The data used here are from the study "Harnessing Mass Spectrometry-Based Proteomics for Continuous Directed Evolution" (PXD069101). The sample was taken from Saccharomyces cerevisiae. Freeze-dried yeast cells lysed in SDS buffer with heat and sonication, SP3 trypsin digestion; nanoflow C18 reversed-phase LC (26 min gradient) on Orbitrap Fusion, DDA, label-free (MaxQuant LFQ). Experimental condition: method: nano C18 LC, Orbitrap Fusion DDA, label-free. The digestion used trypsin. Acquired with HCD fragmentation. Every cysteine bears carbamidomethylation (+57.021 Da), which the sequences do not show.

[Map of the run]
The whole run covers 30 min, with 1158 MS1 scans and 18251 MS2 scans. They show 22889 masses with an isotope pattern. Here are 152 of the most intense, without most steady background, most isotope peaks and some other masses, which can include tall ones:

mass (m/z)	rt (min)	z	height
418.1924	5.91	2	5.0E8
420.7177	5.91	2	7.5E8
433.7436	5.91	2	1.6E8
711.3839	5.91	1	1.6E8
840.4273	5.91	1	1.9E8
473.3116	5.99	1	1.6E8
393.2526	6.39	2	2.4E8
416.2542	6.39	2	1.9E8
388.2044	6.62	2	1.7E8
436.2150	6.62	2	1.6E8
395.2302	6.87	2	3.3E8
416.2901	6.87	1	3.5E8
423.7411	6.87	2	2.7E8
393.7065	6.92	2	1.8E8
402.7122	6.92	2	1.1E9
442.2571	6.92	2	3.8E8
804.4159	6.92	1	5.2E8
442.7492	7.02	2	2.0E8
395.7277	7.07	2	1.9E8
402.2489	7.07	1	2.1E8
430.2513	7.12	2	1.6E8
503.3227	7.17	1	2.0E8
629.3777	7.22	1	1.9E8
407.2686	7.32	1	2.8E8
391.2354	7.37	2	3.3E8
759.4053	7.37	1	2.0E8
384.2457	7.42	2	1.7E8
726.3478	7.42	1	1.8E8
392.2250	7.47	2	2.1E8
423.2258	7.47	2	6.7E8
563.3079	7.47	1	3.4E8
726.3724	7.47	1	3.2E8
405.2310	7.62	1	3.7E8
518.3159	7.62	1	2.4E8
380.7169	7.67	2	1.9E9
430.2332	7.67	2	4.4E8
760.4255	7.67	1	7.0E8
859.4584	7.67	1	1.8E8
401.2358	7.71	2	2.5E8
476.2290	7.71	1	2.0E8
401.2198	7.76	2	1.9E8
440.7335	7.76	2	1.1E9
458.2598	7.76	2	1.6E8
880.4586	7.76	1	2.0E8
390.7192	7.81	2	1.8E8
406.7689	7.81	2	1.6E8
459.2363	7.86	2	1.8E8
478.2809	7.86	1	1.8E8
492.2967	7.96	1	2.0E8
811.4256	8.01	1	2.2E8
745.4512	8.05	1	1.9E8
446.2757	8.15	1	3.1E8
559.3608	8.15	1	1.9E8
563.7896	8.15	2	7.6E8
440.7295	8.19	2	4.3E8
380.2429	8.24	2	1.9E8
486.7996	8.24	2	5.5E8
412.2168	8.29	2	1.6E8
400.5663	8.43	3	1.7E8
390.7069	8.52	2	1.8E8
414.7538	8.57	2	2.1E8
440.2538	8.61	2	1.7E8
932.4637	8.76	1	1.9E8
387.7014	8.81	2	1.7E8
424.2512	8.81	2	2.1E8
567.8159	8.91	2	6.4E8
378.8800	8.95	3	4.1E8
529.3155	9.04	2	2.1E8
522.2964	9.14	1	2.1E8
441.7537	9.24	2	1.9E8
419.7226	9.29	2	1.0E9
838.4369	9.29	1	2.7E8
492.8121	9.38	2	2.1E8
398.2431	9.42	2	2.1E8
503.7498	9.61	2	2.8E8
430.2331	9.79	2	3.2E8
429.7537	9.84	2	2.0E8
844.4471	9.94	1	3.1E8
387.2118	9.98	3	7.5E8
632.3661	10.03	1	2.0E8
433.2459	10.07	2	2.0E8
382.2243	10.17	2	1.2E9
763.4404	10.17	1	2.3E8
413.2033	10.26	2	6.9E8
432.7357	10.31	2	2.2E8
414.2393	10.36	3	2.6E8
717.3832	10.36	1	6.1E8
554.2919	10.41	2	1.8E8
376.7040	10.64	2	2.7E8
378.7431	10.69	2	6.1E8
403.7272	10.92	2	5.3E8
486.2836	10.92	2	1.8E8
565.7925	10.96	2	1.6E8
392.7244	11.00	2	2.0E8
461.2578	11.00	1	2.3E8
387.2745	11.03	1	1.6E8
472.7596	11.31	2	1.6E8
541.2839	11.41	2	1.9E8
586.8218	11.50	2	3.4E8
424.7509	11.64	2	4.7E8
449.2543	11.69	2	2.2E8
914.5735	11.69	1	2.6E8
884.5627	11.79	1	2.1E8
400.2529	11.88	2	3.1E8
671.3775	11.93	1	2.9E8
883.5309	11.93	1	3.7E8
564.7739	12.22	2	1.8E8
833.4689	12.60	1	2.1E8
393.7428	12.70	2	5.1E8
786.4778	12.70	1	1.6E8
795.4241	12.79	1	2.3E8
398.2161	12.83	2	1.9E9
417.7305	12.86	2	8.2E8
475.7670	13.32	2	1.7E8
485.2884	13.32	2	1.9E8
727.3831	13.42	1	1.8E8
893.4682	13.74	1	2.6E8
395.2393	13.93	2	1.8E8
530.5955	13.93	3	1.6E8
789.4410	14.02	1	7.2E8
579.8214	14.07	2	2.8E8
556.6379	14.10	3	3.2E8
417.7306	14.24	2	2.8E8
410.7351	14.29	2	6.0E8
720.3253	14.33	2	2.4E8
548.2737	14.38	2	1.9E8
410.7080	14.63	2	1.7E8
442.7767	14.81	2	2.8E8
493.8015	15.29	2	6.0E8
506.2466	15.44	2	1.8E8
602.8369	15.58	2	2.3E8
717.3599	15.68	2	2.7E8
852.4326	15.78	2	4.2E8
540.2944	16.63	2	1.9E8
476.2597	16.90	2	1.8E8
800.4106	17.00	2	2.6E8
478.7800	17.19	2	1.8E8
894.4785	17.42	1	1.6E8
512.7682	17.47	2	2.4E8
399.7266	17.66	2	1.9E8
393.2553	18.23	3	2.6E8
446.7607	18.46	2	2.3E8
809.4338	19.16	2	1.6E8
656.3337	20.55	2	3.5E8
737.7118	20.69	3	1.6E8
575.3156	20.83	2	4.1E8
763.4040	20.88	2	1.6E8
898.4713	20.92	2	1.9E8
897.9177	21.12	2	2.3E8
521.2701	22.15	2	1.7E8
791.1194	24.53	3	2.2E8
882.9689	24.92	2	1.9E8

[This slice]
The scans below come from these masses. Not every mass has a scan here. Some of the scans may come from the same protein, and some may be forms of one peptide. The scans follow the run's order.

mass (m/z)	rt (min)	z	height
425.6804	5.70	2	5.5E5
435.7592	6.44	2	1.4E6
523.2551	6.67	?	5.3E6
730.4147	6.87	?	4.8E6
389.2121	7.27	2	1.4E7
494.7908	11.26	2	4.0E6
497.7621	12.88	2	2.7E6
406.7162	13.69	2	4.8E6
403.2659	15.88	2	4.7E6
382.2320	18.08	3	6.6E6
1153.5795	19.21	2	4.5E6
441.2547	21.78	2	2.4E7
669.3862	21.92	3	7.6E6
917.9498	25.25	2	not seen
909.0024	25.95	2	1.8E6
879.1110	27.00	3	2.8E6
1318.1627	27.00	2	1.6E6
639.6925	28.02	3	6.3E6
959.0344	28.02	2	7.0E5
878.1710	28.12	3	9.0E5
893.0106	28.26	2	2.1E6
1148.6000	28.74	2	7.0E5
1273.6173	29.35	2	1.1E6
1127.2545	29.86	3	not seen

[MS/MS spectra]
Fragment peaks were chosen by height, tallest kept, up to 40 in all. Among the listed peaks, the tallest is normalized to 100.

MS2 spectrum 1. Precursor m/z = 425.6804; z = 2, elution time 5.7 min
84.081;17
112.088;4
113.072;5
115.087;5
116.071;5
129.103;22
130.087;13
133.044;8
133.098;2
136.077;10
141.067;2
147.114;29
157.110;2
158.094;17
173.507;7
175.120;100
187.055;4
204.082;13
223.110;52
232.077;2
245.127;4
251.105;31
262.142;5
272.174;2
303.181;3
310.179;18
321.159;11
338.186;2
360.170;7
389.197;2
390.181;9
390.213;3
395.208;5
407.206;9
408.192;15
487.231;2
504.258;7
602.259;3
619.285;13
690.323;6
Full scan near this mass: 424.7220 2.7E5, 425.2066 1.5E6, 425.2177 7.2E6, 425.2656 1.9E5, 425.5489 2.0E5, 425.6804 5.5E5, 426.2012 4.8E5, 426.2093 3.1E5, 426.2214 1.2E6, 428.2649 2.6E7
Peak identities: y1 +R = 175.120, y3 +GA = 303.181, y4 +S = 390.213, y5 +N = 504.258, y6 +D = 619.285, y7 +A = 690.323, b2 +CA = 232.077, y1-H2O = 157.110, y1-NH3 = 158.094, y5-NH3 = 487.231, y6-NH3 = 602.259, a1 = 133.044, a2 = 204.082, imm R-NH3 = 112.088
Top candidate: CADNSGAR
Confidence: 0.99
From: Large ribosomal subunit protein uL14A (RPL23A, P0CX41)

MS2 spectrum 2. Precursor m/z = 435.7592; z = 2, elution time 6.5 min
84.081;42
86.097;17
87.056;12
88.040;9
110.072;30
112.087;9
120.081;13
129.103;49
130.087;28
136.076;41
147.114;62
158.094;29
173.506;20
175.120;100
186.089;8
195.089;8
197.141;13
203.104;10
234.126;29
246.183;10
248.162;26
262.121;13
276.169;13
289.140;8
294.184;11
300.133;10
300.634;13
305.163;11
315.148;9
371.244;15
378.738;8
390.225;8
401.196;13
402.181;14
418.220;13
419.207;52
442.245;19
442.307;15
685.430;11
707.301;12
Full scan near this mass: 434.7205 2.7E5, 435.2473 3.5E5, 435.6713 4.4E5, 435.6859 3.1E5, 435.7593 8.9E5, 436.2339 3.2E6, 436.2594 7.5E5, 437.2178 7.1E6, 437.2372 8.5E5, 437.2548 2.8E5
Peak identities: y1 +K = 147.114, y2 +V = 246.183, y4 +PV = 442.307, y6 +DK = 685.430, y7 2+ +A = 378.738, b2 +NA = 186.089, y1-H2O = 129.103, y1-NH3 = 130.087, a1 = 87.056, a2 = 158.094, imm K-NH3 = 84.081, imm D = 88.040
Top candidate: NADKPVVK
Confidence: 0.99
From: eIF-2-alpha kinase activator GCN1 (GCN1, P33892)

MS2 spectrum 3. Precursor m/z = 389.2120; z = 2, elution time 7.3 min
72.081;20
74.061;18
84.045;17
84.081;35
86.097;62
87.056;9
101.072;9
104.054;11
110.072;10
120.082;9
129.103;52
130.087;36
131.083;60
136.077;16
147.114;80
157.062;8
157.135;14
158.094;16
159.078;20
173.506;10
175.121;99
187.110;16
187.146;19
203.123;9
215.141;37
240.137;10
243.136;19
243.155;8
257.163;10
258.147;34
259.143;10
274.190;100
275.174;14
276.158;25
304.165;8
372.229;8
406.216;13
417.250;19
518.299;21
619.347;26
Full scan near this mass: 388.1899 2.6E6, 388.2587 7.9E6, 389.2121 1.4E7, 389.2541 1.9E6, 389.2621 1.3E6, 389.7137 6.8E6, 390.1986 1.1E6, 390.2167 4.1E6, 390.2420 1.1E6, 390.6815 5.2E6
Peak identities: y1 +R = 175.121, y2 +E = 304.165, y3 +L = 417.250, y4 +T = 518.299, y5 +T = 619.347, b2 +SA = 159.078, y1-NH3 = 158.094, a2 = 131.083, imm T = 74.061, imm E-H2O = 84.045, imm L/I = 86.097
Top candidate: SATTLER
Confidence: 0.99
From: Dihydroorotate dehydrogenase (fumarate) (URA1, P28272)

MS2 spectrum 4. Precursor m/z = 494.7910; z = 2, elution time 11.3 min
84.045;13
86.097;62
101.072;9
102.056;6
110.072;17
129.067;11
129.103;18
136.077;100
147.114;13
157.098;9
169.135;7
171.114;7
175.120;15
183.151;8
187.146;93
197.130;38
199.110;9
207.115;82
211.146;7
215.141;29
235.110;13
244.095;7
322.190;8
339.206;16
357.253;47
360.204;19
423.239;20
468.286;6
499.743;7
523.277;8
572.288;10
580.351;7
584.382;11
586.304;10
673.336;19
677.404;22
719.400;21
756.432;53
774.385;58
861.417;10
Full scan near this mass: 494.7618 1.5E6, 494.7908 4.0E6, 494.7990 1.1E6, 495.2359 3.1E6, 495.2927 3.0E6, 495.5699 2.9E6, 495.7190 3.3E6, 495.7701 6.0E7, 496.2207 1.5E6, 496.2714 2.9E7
Peak identities: y1 +K = 147.114, y5 = 523.277, y7 +PV = 719.400, y7 2+ = 360.204, b2 +GV = 157.098, a2 = 129.103, imm L/I = 86.097
Top candidate: GVLPVTTSSK
Confidence: 0.70
Next best: something else 0.30
From: NADPH-dependent alpha-keto amide reductase (YDL124W, Q07551), if the peptide is right

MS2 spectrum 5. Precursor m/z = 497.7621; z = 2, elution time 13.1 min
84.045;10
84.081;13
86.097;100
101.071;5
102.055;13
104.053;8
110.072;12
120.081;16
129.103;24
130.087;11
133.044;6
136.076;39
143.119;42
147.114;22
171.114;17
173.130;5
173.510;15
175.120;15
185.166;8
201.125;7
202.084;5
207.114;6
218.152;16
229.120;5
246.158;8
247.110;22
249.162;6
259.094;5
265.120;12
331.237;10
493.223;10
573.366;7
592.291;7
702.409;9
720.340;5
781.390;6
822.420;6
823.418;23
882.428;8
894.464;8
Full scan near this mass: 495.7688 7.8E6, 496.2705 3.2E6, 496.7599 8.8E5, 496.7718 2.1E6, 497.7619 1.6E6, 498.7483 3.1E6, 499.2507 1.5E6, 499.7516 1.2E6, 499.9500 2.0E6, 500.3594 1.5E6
Peak identities: y1 +K = 147.114, y2 +A = 218.152, y3 +L = 331.237, y5 +EI = 573.366, y6 +E = 702.409, y1-H2O = 129.103, y1-NH3 = 130.087, y2-NH3 = 201.125, a1 = 102.055, a2 = 265.120, int. EE = 259.094, imm E-H2O = 84.045, imm K-NH3 = 84.081, imm L/I = 86.097, imm Y = 136.076
Top candidate: EYEEILAK
Confidence: 0.99
From: Glycine--tRNA ligase 1, mitochondrial (GRS1, P38088)

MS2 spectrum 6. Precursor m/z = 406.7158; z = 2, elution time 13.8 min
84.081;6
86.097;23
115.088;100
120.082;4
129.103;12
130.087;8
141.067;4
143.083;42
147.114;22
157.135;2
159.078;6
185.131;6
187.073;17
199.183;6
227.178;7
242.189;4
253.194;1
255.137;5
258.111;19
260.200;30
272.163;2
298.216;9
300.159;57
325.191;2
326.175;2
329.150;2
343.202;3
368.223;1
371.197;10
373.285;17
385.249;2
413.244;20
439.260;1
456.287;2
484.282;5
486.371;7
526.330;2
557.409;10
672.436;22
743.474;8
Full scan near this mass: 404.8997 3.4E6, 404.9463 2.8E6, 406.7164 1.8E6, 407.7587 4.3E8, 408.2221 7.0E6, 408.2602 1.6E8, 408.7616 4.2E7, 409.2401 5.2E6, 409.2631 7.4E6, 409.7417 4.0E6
Peak identities: nothing assigned
Top candidate: unassigned

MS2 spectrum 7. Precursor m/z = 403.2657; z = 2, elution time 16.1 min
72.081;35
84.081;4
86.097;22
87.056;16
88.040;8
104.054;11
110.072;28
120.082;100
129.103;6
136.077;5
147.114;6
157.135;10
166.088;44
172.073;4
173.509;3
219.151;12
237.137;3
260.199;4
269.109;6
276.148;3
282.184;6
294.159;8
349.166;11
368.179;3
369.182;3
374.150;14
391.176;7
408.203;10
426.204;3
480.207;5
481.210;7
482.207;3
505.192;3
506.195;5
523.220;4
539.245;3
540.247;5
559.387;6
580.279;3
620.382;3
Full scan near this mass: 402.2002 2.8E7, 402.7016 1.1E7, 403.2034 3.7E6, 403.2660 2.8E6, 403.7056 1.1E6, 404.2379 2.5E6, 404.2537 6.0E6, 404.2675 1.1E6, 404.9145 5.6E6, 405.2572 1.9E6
Peak identities: y1 +K = 147.114, y2 +I = 260.199, y5 +VTV = 559.387, y1-H2O = 129.103, a2 = 219.151, imm V = 72.081, imm K-NH3 = 84.081, imm L/I = 86.097, imm F = 120.082
Top candidate: FVVTVIK
Confidence: 0.90
From: Exportin-1 (CRM1, P30822)

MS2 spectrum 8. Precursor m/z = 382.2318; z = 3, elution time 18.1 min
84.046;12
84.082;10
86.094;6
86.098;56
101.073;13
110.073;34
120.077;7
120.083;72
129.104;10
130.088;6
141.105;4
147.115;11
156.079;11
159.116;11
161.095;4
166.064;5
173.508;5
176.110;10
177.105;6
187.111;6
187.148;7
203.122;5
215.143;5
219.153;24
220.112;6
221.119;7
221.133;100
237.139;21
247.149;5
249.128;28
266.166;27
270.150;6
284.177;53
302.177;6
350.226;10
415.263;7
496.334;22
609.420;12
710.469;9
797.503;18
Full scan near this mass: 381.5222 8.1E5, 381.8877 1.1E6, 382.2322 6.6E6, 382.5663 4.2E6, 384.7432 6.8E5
Peak identities: y1 +K = 147.115, y2 +H = 284.177, y4 +LV = 496.334, y5 +L = 609.420, y6 +T = 710.469, y7 +S = 797.503, b2 +TF = 249.128, y1-H2O = 129.104, y1-NH3 = 130.088, y2-H2O = 266.166, a2 = 221.133, int. VS-CO = 159.116, int. VS = 187.111, int. TL-CO = 187.148, int. TL = 215.143, int. FV-CO = 219.153, int. VH = 237.139, int. FV = 247.149, int. STL = 302.177, int. LVH = 350.226, int. STLL = 415.263, imm K-NH3 = 84.082, imm L/I = 86.098, imm H = 110.073, imm F = 120.083
Top candidate: TFVSTLLVHK
Confidence: 0.99
From: Dethiobiotin synthetase (BIO4, P53630)

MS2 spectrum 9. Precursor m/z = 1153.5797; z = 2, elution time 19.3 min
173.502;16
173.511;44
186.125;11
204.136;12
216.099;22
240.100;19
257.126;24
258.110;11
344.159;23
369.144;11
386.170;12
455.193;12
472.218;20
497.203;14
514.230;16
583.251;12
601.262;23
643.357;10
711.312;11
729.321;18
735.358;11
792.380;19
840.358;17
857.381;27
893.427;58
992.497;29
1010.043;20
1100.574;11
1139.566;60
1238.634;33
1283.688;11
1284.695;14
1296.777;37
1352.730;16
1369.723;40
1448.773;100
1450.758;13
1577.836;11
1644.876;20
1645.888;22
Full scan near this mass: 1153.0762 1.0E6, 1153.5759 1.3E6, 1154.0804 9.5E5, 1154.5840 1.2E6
Peak identities: y2 +GK = 204.136, y7 = 735.358, y8 +G = 792.380, y9 +T = 893.427, y10 +V = 992.497, y11 +F = 1139.566, y12 +V = 1238.634, y14 +PI = 1448.773, b2 +SQ = 216.099, b3 +Q = 344.159, b4 +Q = 472.218, b5 +E = 601.262, b6 +Q = 729.321, b7 +Q = 857.381, y2-H2O = 186.125, b4-NH3 = 455.193, b5-H2O = 583.251, b6-H2O = 711.312, b7-NH3 = 840.358, int. QE-H2O = 240.100, int. QQ = 257.126, int. QE = 258.110, int. QQE = 386.170, int. QQQE = 514.230
Top candidate: SQQQEQQPIVFVTGTDTDVGK isolated at M+1
Confidence: 0.99
From: Dethiobiotin synthetase (BIO4, P53630)

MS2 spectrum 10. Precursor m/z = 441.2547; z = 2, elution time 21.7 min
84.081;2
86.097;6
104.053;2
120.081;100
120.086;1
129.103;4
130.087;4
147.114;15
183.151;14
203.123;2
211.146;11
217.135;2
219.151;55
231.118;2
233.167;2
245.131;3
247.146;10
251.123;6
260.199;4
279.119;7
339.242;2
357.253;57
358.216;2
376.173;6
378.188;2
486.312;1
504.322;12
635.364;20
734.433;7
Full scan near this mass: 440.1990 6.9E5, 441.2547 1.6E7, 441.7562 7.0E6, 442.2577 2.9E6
Peak identities: y1 +K = 147.114, y2 +I = 260.199, y3 +P = 357.253, y4 +F = 504.322, y5 +M = 635.364, y6 +V = 734.433, b2 +FV = 247.146, b3 +M = 378.188, y1-H2O = 129.103, y1-NH3 = 130.087, y3-H2O = 339.242, y4-H2O = 486.312, a2 = 219.151, int. PI-CO = 183.151, int. VM-CO = 203.123, int. PI = 211.146, int. FP-CO = 217.135, int. VM = 231.118, int. FP = 245.131, int. MF-CO = 251.123, int. MF = 279.119, int. FPI = 358.216, int. MFP = 376.173, imm K-NH3 = 84.081, imm L/I = 86.097, imm M = 104.053, imm F = 120.081
Top candidate: FVMFPIK
Confidence: 0.99
From: Ribonucleoside-diphosphate reductase small chain 2 (RNR4, P49723)

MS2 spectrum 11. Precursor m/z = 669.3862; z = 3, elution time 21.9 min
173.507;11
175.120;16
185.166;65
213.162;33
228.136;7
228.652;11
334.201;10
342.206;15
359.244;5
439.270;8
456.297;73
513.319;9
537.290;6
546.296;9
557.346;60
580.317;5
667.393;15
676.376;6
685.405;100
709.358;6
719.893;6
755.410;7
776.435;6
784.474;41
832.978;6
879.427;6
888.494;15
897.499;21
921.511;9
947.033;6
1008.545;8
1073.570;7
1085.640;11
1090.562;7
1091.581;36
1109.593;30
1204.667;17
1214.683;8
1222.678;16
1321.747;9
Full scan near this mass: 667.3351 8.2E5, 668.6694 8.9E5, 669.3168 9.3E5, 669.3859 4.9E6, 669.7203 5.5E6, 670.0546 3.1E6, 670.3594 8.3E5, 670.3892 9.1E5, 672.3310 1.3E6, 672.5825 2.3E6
Peak identities: y1 +R = 175.120, y3 +AL = 359.244, y4 +P = 456.297, y4 2+ = 228.652, y5 +T = 557.346, y6 +Q = 685.405, y7 +V = 784.474, y10 +STL = 1085.640, y11 +E = 1214.683, y12 2+ +H = 676.376, y13 2+ +S = 719.893, y14 2+ +L = 776.435, y15 2+ +L = 832.978, y16 2+ +E = 897.499, y17 2+ +V = 947.033, b2 +LV = 213.162, b3 +E = 342.206, b8 = 921.511, b9 +S = 1008.545, b10 +T = 1109.593, b11 +L = 1222.678, b12 +V = 1321.747, y4-NH3 = 439.270, y6-H2O = 667.393, y6-H2O 2+ = 334.201, y16-H2O 2+ = 888.494, b10-H2O = 1091.581, b10-H2O 2+ = 546.296, b11-H2O = 1204.667, a2 = 185.166, int. VQ = 228.136
Top candidate: LVELLSHESTLVQTPALR
Confidence: 0.99
From: Importin subunit alpha (SRP1, Q02821)

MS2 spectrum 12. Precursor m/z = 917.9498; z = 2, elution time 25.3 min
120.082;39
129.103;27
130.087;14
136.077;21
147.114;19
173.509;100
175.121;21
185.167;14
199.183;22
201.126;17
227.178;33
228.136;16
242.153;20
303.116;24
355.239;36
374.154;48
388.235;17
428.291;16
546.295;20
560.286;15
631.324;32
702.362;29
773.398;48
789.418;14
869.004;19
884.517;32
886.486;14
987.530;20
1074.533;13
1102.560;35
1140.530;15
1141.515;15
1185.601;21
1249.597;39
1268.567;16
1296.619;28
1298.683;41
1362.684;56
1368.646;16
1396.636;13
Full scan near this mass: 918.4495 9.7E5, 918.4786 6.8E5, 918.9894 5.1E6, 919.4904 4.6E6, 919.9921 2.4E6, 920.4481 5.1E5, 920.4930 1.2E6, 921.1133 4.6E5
Peak identities: y1 +R = 175.121, y3 +VN = 388.235, y5 +GD = 560.286, y6 +A = 631.324, y7 +A = 702.362, y8 +A = 773.398, y9 +L = 886.486, y10 +T = 987.530, y11 +D = 1102.560, y12 +M[+15.9949] = 1249.597, y13 +L = 1362.684, b3 +GMN = 303.116, b4 +A = 374.154, y12-CH4SO = 1185.601, y13-CH4SO = 1298.683
Top candidate: GMNAVLM[+15.9949]DTLAAAGDVNR
Confidence: 0.99
From: Sulfite reductase [NADPH] subunit beta (MET5, P47169)

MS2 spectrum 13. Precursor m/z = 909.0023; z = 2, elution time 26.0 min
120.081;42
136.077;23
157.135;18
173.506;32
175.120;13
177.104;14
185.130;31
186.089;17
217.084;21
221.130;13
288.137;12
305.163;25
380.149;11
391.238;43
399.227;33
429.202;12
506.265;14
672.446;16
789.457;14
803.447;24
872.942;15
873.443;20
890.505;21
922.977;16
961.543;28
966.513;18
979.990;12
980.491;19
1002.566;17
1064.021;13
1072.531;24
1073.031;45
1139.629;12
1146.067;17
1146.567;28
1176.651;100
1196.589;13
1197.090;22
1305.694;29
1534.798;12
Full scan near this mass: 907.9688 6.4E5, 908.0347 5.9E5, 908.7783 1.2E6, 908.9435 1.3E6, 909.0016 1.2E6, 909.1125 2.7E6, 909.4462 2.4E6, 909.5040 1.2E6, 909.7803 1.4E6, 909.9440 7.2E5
Peak identities: y1 +R = 175.120, y7 = 803.447, y8 +Y = 966.513, y10 +PI = 1176.651, y11 +E = 1305.694, b2 +AL = 185.130, b4 +VD = 399.227, a2 = 157.135, imm Y = 136.077
Top candidate: ALVDIEPIYGPTYLPR
Confidence: 0.90
From: Sulfite reductase [NADPH] subunit beta (MET5, P47169)

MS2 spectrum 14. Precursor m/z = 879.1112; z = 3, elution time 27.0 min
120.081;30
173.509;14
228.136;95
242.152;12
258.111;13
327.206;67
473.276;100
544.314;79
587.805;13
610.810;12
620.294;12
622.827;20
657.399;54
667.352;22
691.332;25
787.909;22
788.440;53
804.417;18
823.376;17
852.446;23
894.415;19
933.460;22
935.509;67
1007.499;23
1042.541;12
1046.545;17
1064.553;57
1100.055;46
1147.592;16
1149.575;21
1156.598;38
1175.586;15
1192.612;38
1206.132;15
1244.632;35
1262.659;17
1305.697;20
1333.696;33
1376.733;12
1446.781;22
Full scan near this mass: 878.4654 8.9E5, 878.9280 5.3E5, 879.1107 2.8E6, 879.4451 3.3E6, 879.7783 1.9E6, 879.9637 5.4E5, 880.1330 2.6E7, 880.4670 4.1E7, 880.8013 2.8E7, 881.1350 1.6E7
Peak identities: y5 = 620.294, y6 +A = 691.332, y7 +I = 804.417, y8 +E = 933.460, y9 +L = 1046.545, y10 +T = 1147.592, y11 2+ +P = 622.827, imm F = 120.081
Top candidate: IGTSTAIEQDIDFPTLEIANEETK
Confidence: 0.90
From: Sulfite reductase [NADPH] subunit beta (MET5, P47169)

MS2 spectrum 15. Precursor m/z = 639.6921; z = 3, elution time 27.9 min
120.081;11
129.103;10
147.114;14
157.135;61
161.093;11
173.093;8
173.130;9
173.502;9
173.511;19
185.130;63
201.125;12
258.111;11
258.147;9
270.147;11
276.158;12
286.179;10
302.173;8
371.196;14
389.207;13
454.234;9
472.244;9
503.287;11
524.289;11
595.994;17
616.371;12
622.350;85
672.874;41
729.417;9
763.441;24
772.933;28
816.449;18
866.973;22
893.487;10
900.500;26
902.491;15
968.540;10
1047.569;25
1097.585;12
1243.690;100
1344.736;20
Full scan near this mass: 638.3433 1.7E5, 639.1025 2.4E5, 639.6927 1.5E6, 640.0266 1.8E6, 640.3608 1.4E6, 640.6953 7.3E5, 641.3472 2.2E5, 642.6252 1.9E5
Peak identities: y1 +K = 147.114, y2 +E = 276.158, y4 +NL = 503.287, y5 +L = 616.371, y6 +F = 763.441, y7 +H = 900.500, y8 +F = 1047.569, y8 2+ = 524.289, y10 +PV = 1243.690, y10 2+ = 622.350, y11 +T = 1344.736, y11 2+ = 672.874, y12 2+ +L = 729.417, y13 2+ +S = 772.933, y14 2+ +S = 816.449, y15 2+ +T = 866.973, y16 2+ +A = 902.491, b2 +IA = 185.130, b3 +T = 286.179, y1-H2O = 129.103, y2-H2O = 258.147, y16-H2O 2+ = 893.487, a2 = 157.135, int. AT = 173.093, int. SL-CO = 173.130, int. SL = 201.125, int. SLT = 302.173, int. TSSL = 389.207, imm F = 120.081
Top candidate: IATSSLTPVFHFLNLEK
Confidence: 0.99
From: Sulfite reductase [NADPH] subunit beta (MET5, P47169)

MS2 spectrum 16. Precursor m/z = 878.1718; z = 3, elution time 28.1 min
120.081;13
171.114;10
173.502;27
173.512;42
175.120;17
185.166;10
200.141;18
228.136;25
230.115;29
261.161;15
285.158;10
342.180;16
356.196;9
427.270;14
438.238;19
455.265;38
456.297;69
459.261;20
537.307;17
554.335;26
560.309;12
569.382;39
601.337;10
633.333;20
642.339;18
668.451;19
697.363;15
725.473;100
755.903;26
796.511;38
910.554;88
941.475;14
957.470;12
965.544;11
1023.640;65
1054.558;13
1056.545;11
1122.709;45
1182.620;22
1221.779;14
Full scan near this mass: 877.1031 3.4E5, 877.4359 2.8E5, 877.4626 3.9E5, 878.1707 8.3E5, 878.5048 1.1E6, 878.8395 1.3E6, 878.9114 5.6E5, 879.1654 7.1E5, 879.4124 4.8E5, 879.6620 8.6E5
Peak identities: y1 +R = 175.120, y4 +PAL = 456.297, y5 +L = 569.382, y6 +V = 668.451, y7 +G = 725.473, y8 +A = 796.511, y9 +N = 910.554, y10 +I = 1023.640, y11 +V = 1122.709, y12 +V = 1221.779, b2 +AV = 171.114, b3 +G = 228.136, b4 +N = 342.180, b5 +I = 455.265, b6 +V = 554.335, b10 = 941.475, b11 +L = 1054.558, b12 +Q = 1182.620, b5-NH3 = 438.238, b6-NH3 = 537.307, a3 = 200.141, a5 = 427.270, int. QT = 230.115, int. GNI = 285.158, int. INAG = 356.196
Top candidate: AVGNIVTGNDLQTQVVINAGVLPALR
Confidence: 0.99
From: Importin subunit alpha (SRP1, Q02821)

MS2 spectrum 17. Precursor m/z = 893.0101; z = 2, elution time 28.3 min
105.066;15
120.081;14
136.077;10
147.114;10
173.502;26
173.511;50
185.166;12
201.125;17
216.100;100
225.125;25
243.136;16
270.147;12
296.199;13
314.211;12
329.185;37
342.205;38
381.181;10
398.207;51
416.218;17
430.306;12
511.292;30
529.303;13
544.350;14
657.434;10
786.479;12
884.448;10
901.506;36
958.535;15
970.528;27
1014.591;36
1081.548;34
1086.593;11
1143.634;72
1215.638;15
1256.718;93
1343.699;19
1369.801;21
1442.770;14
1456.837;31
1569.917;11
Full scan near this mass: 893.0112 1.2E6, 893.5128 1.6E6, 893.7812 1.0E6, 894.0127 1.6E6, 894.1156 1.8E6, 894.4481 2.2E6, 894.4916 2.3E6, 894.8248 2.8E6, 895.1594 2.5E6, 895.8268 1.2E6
Peak identities: y1 +K = 147.114, y4 +GIL = 430.306, y5 +N = 544.350, y6 +L = 657.434, y7 +E = 786.479, y8 +D = 901.506, y9 +I = 1014.591, y10 +E = 1143.634, y11 +I = 1256.718, y12 +I = 1369.801, y13 +S = 1456.837, y14 +L = 1569.917, b2 +SQ = 216.100, b3 +L = 329.185, b4 +S = 416.218, b5 +I = 529.303, b4-H2O = 398.207, b5-H2O = 511.292, int. LS = 201.125, int. IE-H2O = 225.125, int. IE = 243.136, int. LSI-H2O = 296.199, int. LSI = 314.211
Top candidate: SQLSIIEIDELNGILK
Confidence: 0.99
From: Phosphoadenosine phosphosulfate reductase (MET16, P18408)

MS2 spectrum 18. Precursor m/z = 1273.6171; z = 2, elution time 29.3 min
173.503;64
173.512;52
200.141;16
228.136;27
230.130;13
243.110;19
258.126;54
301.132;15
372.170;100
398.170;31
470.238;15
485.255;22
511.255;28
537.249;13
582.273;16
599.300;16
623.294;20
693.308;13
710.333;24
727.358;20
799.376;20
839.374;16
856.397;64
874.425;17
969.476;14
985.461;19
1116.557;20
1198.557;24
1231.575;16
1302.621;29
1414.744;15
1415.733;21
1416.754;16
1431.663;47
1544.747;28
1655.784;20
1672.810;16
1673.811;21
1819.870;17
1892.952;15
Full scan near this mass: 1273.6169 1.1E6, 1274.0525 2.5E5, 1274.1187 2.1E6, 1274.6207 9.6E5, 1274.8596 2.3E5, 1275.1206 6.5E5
Peak identities: y7 = 799.376, y8 +G = 856.397, y9 +I = 969.476, y10 +F = 1116.557, y11 +D = 1231.575, y12 +A = 1302.621, y13 +E = 1431.663, y14 +I = 1544.747, y15 +Q = 1672.810, y16 +F = 1819.870, b2 +AW = 258.126, b3 +N = 372.170, b4 +L = 485.255, b5 +N = 599.300, b6 +Q = 727.358, b7 +F = 874.425, y8-NH3 = 839.374, y15-NH3 = 1655.784, b5-NH3 = 582.273, b6-NH3 = 710.333, b8-NH3 = 985.461, b14-NH3 = 1673.811, a2 = 230.130, int. NL-CO = 200.141, int. NL = 228.136, int. NQ = 243.110, int. WN = 301.132, int. NLNQ = 470.238
Top candidate: AWNLNQFQIEADFIGHNSNINT
Confidence: 0.99
From: Small ribosomal subunit protein RACK1 (ASC1, P38011)

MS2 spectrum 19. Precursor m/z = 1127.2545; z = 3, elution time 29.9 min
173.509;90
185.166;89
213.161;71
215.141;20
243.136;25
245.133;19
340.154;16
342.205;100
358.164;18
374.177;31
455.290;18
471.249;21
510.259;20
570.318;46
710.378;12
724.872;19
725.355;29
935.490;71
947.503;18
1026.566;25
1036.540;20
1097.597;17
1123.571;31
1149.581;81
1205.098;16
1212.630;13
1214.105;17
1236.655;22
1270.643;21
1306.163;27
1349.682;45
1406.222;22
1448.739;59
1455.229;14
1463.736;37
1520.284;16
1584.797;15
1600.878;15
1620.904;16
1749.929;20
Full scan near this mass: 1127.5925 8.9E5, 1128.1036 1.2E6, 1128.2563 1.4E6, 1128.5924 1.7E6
Peak identities: nothing assigned
Top candidate: not identified
Seems to contain ions of: VIEIDLSAIEPHVNGPFTPDLSTPISQYAEK, 3+, precursor 1127.59. Ions: b2 = 213.161, b3 = 342.205, b4 = 455.290, y4 = 510.259, b5 = 570.318, y8 = 935.490, y10 = 1123.571, y11 = 1236.655

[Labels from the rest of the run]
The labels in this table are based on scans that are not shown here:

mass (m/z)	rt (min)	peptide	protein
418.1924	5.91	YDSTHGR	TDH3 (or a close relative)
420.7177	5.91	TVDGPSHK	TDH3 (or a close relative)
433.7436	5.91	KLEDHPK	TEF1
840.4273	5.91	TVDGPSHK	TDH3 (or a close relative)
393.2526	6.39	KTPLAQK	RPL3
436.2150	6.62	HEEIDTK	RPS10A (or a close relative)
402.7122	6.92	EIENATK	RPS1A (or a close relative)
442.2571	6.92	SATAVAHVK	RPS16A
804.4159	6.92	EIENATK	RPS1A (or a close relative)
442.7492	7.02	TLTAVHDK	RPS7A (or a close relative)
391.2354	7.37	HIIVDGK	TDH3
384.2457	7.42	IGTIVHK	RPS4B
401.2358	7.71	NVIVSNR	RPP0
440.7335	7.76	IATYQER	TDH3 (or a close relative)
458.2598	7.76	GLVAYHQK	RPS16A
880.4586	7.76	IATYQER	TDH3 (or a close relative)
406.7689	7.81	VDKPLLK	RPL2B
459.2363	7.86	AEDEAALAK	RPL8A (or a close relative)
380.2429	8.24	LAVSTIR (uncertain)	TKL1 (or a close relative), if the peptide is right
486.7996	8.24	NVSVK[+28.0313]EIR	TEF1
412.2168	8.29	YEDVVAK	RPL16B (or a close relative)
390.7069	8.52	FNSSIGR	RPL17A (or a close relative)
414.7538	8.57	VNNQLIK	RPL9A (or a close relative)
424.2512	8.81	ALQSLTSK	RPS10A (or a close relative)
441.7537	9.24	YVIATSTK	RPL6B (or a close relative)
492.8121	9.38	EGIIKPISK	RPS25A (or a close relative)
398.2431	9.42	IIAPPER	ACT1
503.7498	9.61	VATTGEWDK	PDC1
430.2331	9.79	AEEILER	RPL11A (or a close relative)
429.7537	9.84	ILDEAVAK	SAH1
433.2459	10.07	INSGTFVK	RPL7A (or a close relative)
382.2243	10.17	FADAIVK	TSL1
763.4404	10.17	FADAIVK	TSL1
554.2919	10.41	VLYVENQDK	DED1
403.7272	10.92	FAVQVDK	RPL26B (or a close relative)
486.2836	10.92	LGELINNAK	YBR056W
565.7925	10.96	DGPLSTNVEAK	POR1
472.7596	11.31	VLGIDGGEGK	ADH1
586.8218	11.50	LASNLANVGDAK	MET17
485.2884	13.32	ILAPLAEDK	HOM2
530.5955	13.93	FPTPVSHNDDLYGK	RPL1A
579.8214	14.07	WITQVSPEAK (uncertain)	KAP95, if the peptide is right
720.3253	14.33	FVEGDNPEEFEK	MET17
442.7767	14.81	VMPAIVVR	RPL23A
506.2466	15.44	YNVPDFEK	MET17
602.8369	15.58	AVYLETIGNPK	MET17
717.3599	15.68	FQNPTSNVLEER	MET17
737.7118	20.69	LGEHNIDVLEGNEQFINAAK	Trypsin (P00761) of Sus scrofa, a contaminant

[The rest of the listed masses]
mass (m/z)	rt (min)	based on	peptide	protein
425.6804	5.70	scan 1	CADNSGAR	RPL23A
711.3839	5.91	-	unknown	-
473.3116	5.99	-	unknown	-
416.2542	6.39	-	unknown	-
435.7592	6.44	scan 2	NADKPVVK	GCN1
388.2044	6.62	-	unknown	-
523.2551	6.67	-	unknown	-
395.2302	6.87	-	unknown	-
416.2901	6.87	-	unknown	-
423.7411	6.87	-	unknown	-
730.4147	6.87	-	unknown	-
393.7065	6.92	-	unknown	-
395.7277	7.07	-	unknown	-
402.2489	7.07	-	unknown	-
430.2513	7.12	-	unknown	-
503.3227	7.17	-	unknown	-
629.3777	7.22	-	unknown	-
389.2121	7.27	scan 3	SATTLER	URA1
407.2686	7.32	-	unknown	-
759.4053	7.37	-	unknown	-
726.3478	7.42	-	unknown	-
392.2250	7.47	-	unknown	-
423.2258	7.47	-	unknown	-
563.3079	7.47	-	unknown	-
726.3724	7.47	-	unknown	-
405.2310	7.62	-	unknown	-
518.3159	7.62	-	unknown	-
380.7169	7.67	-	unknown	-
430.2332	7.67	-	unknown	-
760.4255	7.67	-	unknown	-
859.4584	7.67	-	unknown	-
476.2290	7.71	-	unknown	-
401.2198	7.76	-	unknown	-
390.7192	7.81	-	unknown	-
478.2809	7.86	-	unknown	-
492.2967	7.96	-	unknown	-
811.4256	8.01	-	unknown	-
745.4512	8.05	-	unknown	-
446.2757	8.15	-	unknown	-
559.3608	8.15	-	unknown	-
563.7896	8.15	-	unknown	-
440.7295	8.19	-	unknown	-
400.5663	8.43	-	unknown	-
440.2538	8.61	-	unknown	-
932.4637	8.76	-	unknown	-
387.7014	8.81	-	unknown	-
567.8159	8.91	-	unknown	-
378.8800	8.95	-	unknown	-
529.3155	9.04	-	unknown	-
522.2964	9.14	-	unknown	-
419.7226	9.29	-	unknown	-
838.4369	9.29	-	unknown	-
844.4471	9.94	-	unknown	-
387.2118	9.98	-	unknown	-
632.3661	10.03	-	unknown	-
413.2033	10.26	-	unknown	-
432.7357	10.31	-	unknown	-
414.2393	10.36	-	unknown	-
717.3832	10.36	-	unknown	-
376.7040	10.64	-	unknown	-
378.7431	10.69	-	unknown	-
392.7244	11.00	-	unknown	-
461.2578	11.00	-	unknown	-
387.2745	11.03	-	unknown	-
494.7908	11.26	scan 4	GVLPVTTSSK (uncertain)	YDL124W, if the peptide is right
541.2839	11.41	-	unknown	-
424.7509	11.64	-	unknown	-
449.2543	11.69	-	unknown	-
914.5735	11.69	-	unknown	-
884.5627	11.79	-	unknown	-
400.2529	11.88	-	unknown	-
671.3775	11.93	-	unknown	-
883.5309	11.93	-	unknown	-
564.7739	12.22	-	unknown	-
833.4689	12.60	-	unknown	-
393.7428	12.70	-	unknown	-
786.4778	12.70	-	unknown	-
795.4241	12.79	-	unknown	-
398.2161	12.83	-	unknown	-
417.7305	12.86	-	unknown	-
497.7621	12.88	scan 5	EYEEILAK	GRS1
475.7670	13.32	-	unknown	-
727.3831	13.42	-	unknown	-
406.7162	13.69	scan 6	unknown	-
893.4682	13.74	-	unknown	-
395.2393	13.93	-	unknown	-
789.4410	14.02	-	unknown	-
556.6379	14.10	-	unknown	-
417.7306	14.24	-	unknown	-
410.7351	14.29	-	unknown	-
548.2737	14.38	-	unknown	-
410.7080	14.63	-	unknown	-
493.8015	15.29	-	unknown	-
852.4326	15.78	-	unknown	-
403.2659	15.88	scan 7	FVVTVIK	CRM1
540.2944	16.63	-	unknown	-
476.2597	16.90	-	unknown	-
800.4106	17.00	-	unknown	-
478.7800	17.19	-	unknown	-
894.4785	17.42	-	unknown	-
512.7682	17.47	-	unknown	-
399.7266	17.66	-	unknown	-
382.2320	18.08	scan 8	TFVSTLLVHK	BIO4
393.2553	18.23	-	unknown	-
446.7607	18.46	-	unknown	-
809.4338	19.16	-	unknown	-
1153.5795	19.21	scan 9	SQQQEQQPIVFVTGTDTDVGK isolated at M+1	BIO4
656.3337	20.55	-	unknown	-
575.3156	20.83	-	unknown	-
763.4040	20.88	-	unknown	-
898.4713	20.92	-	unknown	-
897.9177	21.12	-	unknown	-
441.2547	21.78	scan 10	FVMFPIK	RNR4
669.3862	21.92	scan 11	LVELLSHESTLVQTPALR	SRP1
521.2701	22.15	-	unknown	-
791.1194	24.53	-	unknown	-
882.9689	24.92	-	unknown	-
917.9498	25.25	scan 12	GMNAVLM[+15.9949]DTLAAAGDVNR	MET5
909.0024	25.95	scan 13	ALVDIEPIYGPTYLPR	MET5
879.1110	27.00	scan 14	IGTSTAIEQDIDFPTLEIANEETK	MET5
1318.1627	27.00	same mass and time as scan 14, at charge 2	IGTSTAIEQDIDFPTLEIANEETK	MET5
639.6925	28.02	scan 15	IATSSLTPVFHFLNLEK	MET5
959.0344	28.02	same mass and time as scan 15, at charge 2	IATSSLTPVFHFLNLEK	MET5
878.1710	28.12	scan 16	AVGNIVTGNDLQTQVVINAGVLPALR	SRP1
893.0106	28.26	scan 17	SQLSIIEIDELNGILK	MET16
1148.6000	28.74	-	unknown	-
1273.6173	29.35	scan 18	AWNLNQFQIEADFIGHNSNINT	ASC1
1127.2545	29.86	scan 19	unknown	-

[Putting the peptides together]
- Scans 8 and 9: 2 peptides of Dethiobiotin synthetase (BIO4, P53630). These scans cover residues 5-35 of its 237 residues.
- Scans 11 and 16: 2 peptides of Importin subunit alpha (SRP1, Q02821). These scans cover residues 304-347 of its 542 residues.
- Scans 12, 13, 14 and 15: 4 peptides of Sulfite reductase [NADPH] subunit beta (MET5, P47169). These scans cover residues 139-179, 967-984 and 1058-1073 of its 1442 residues.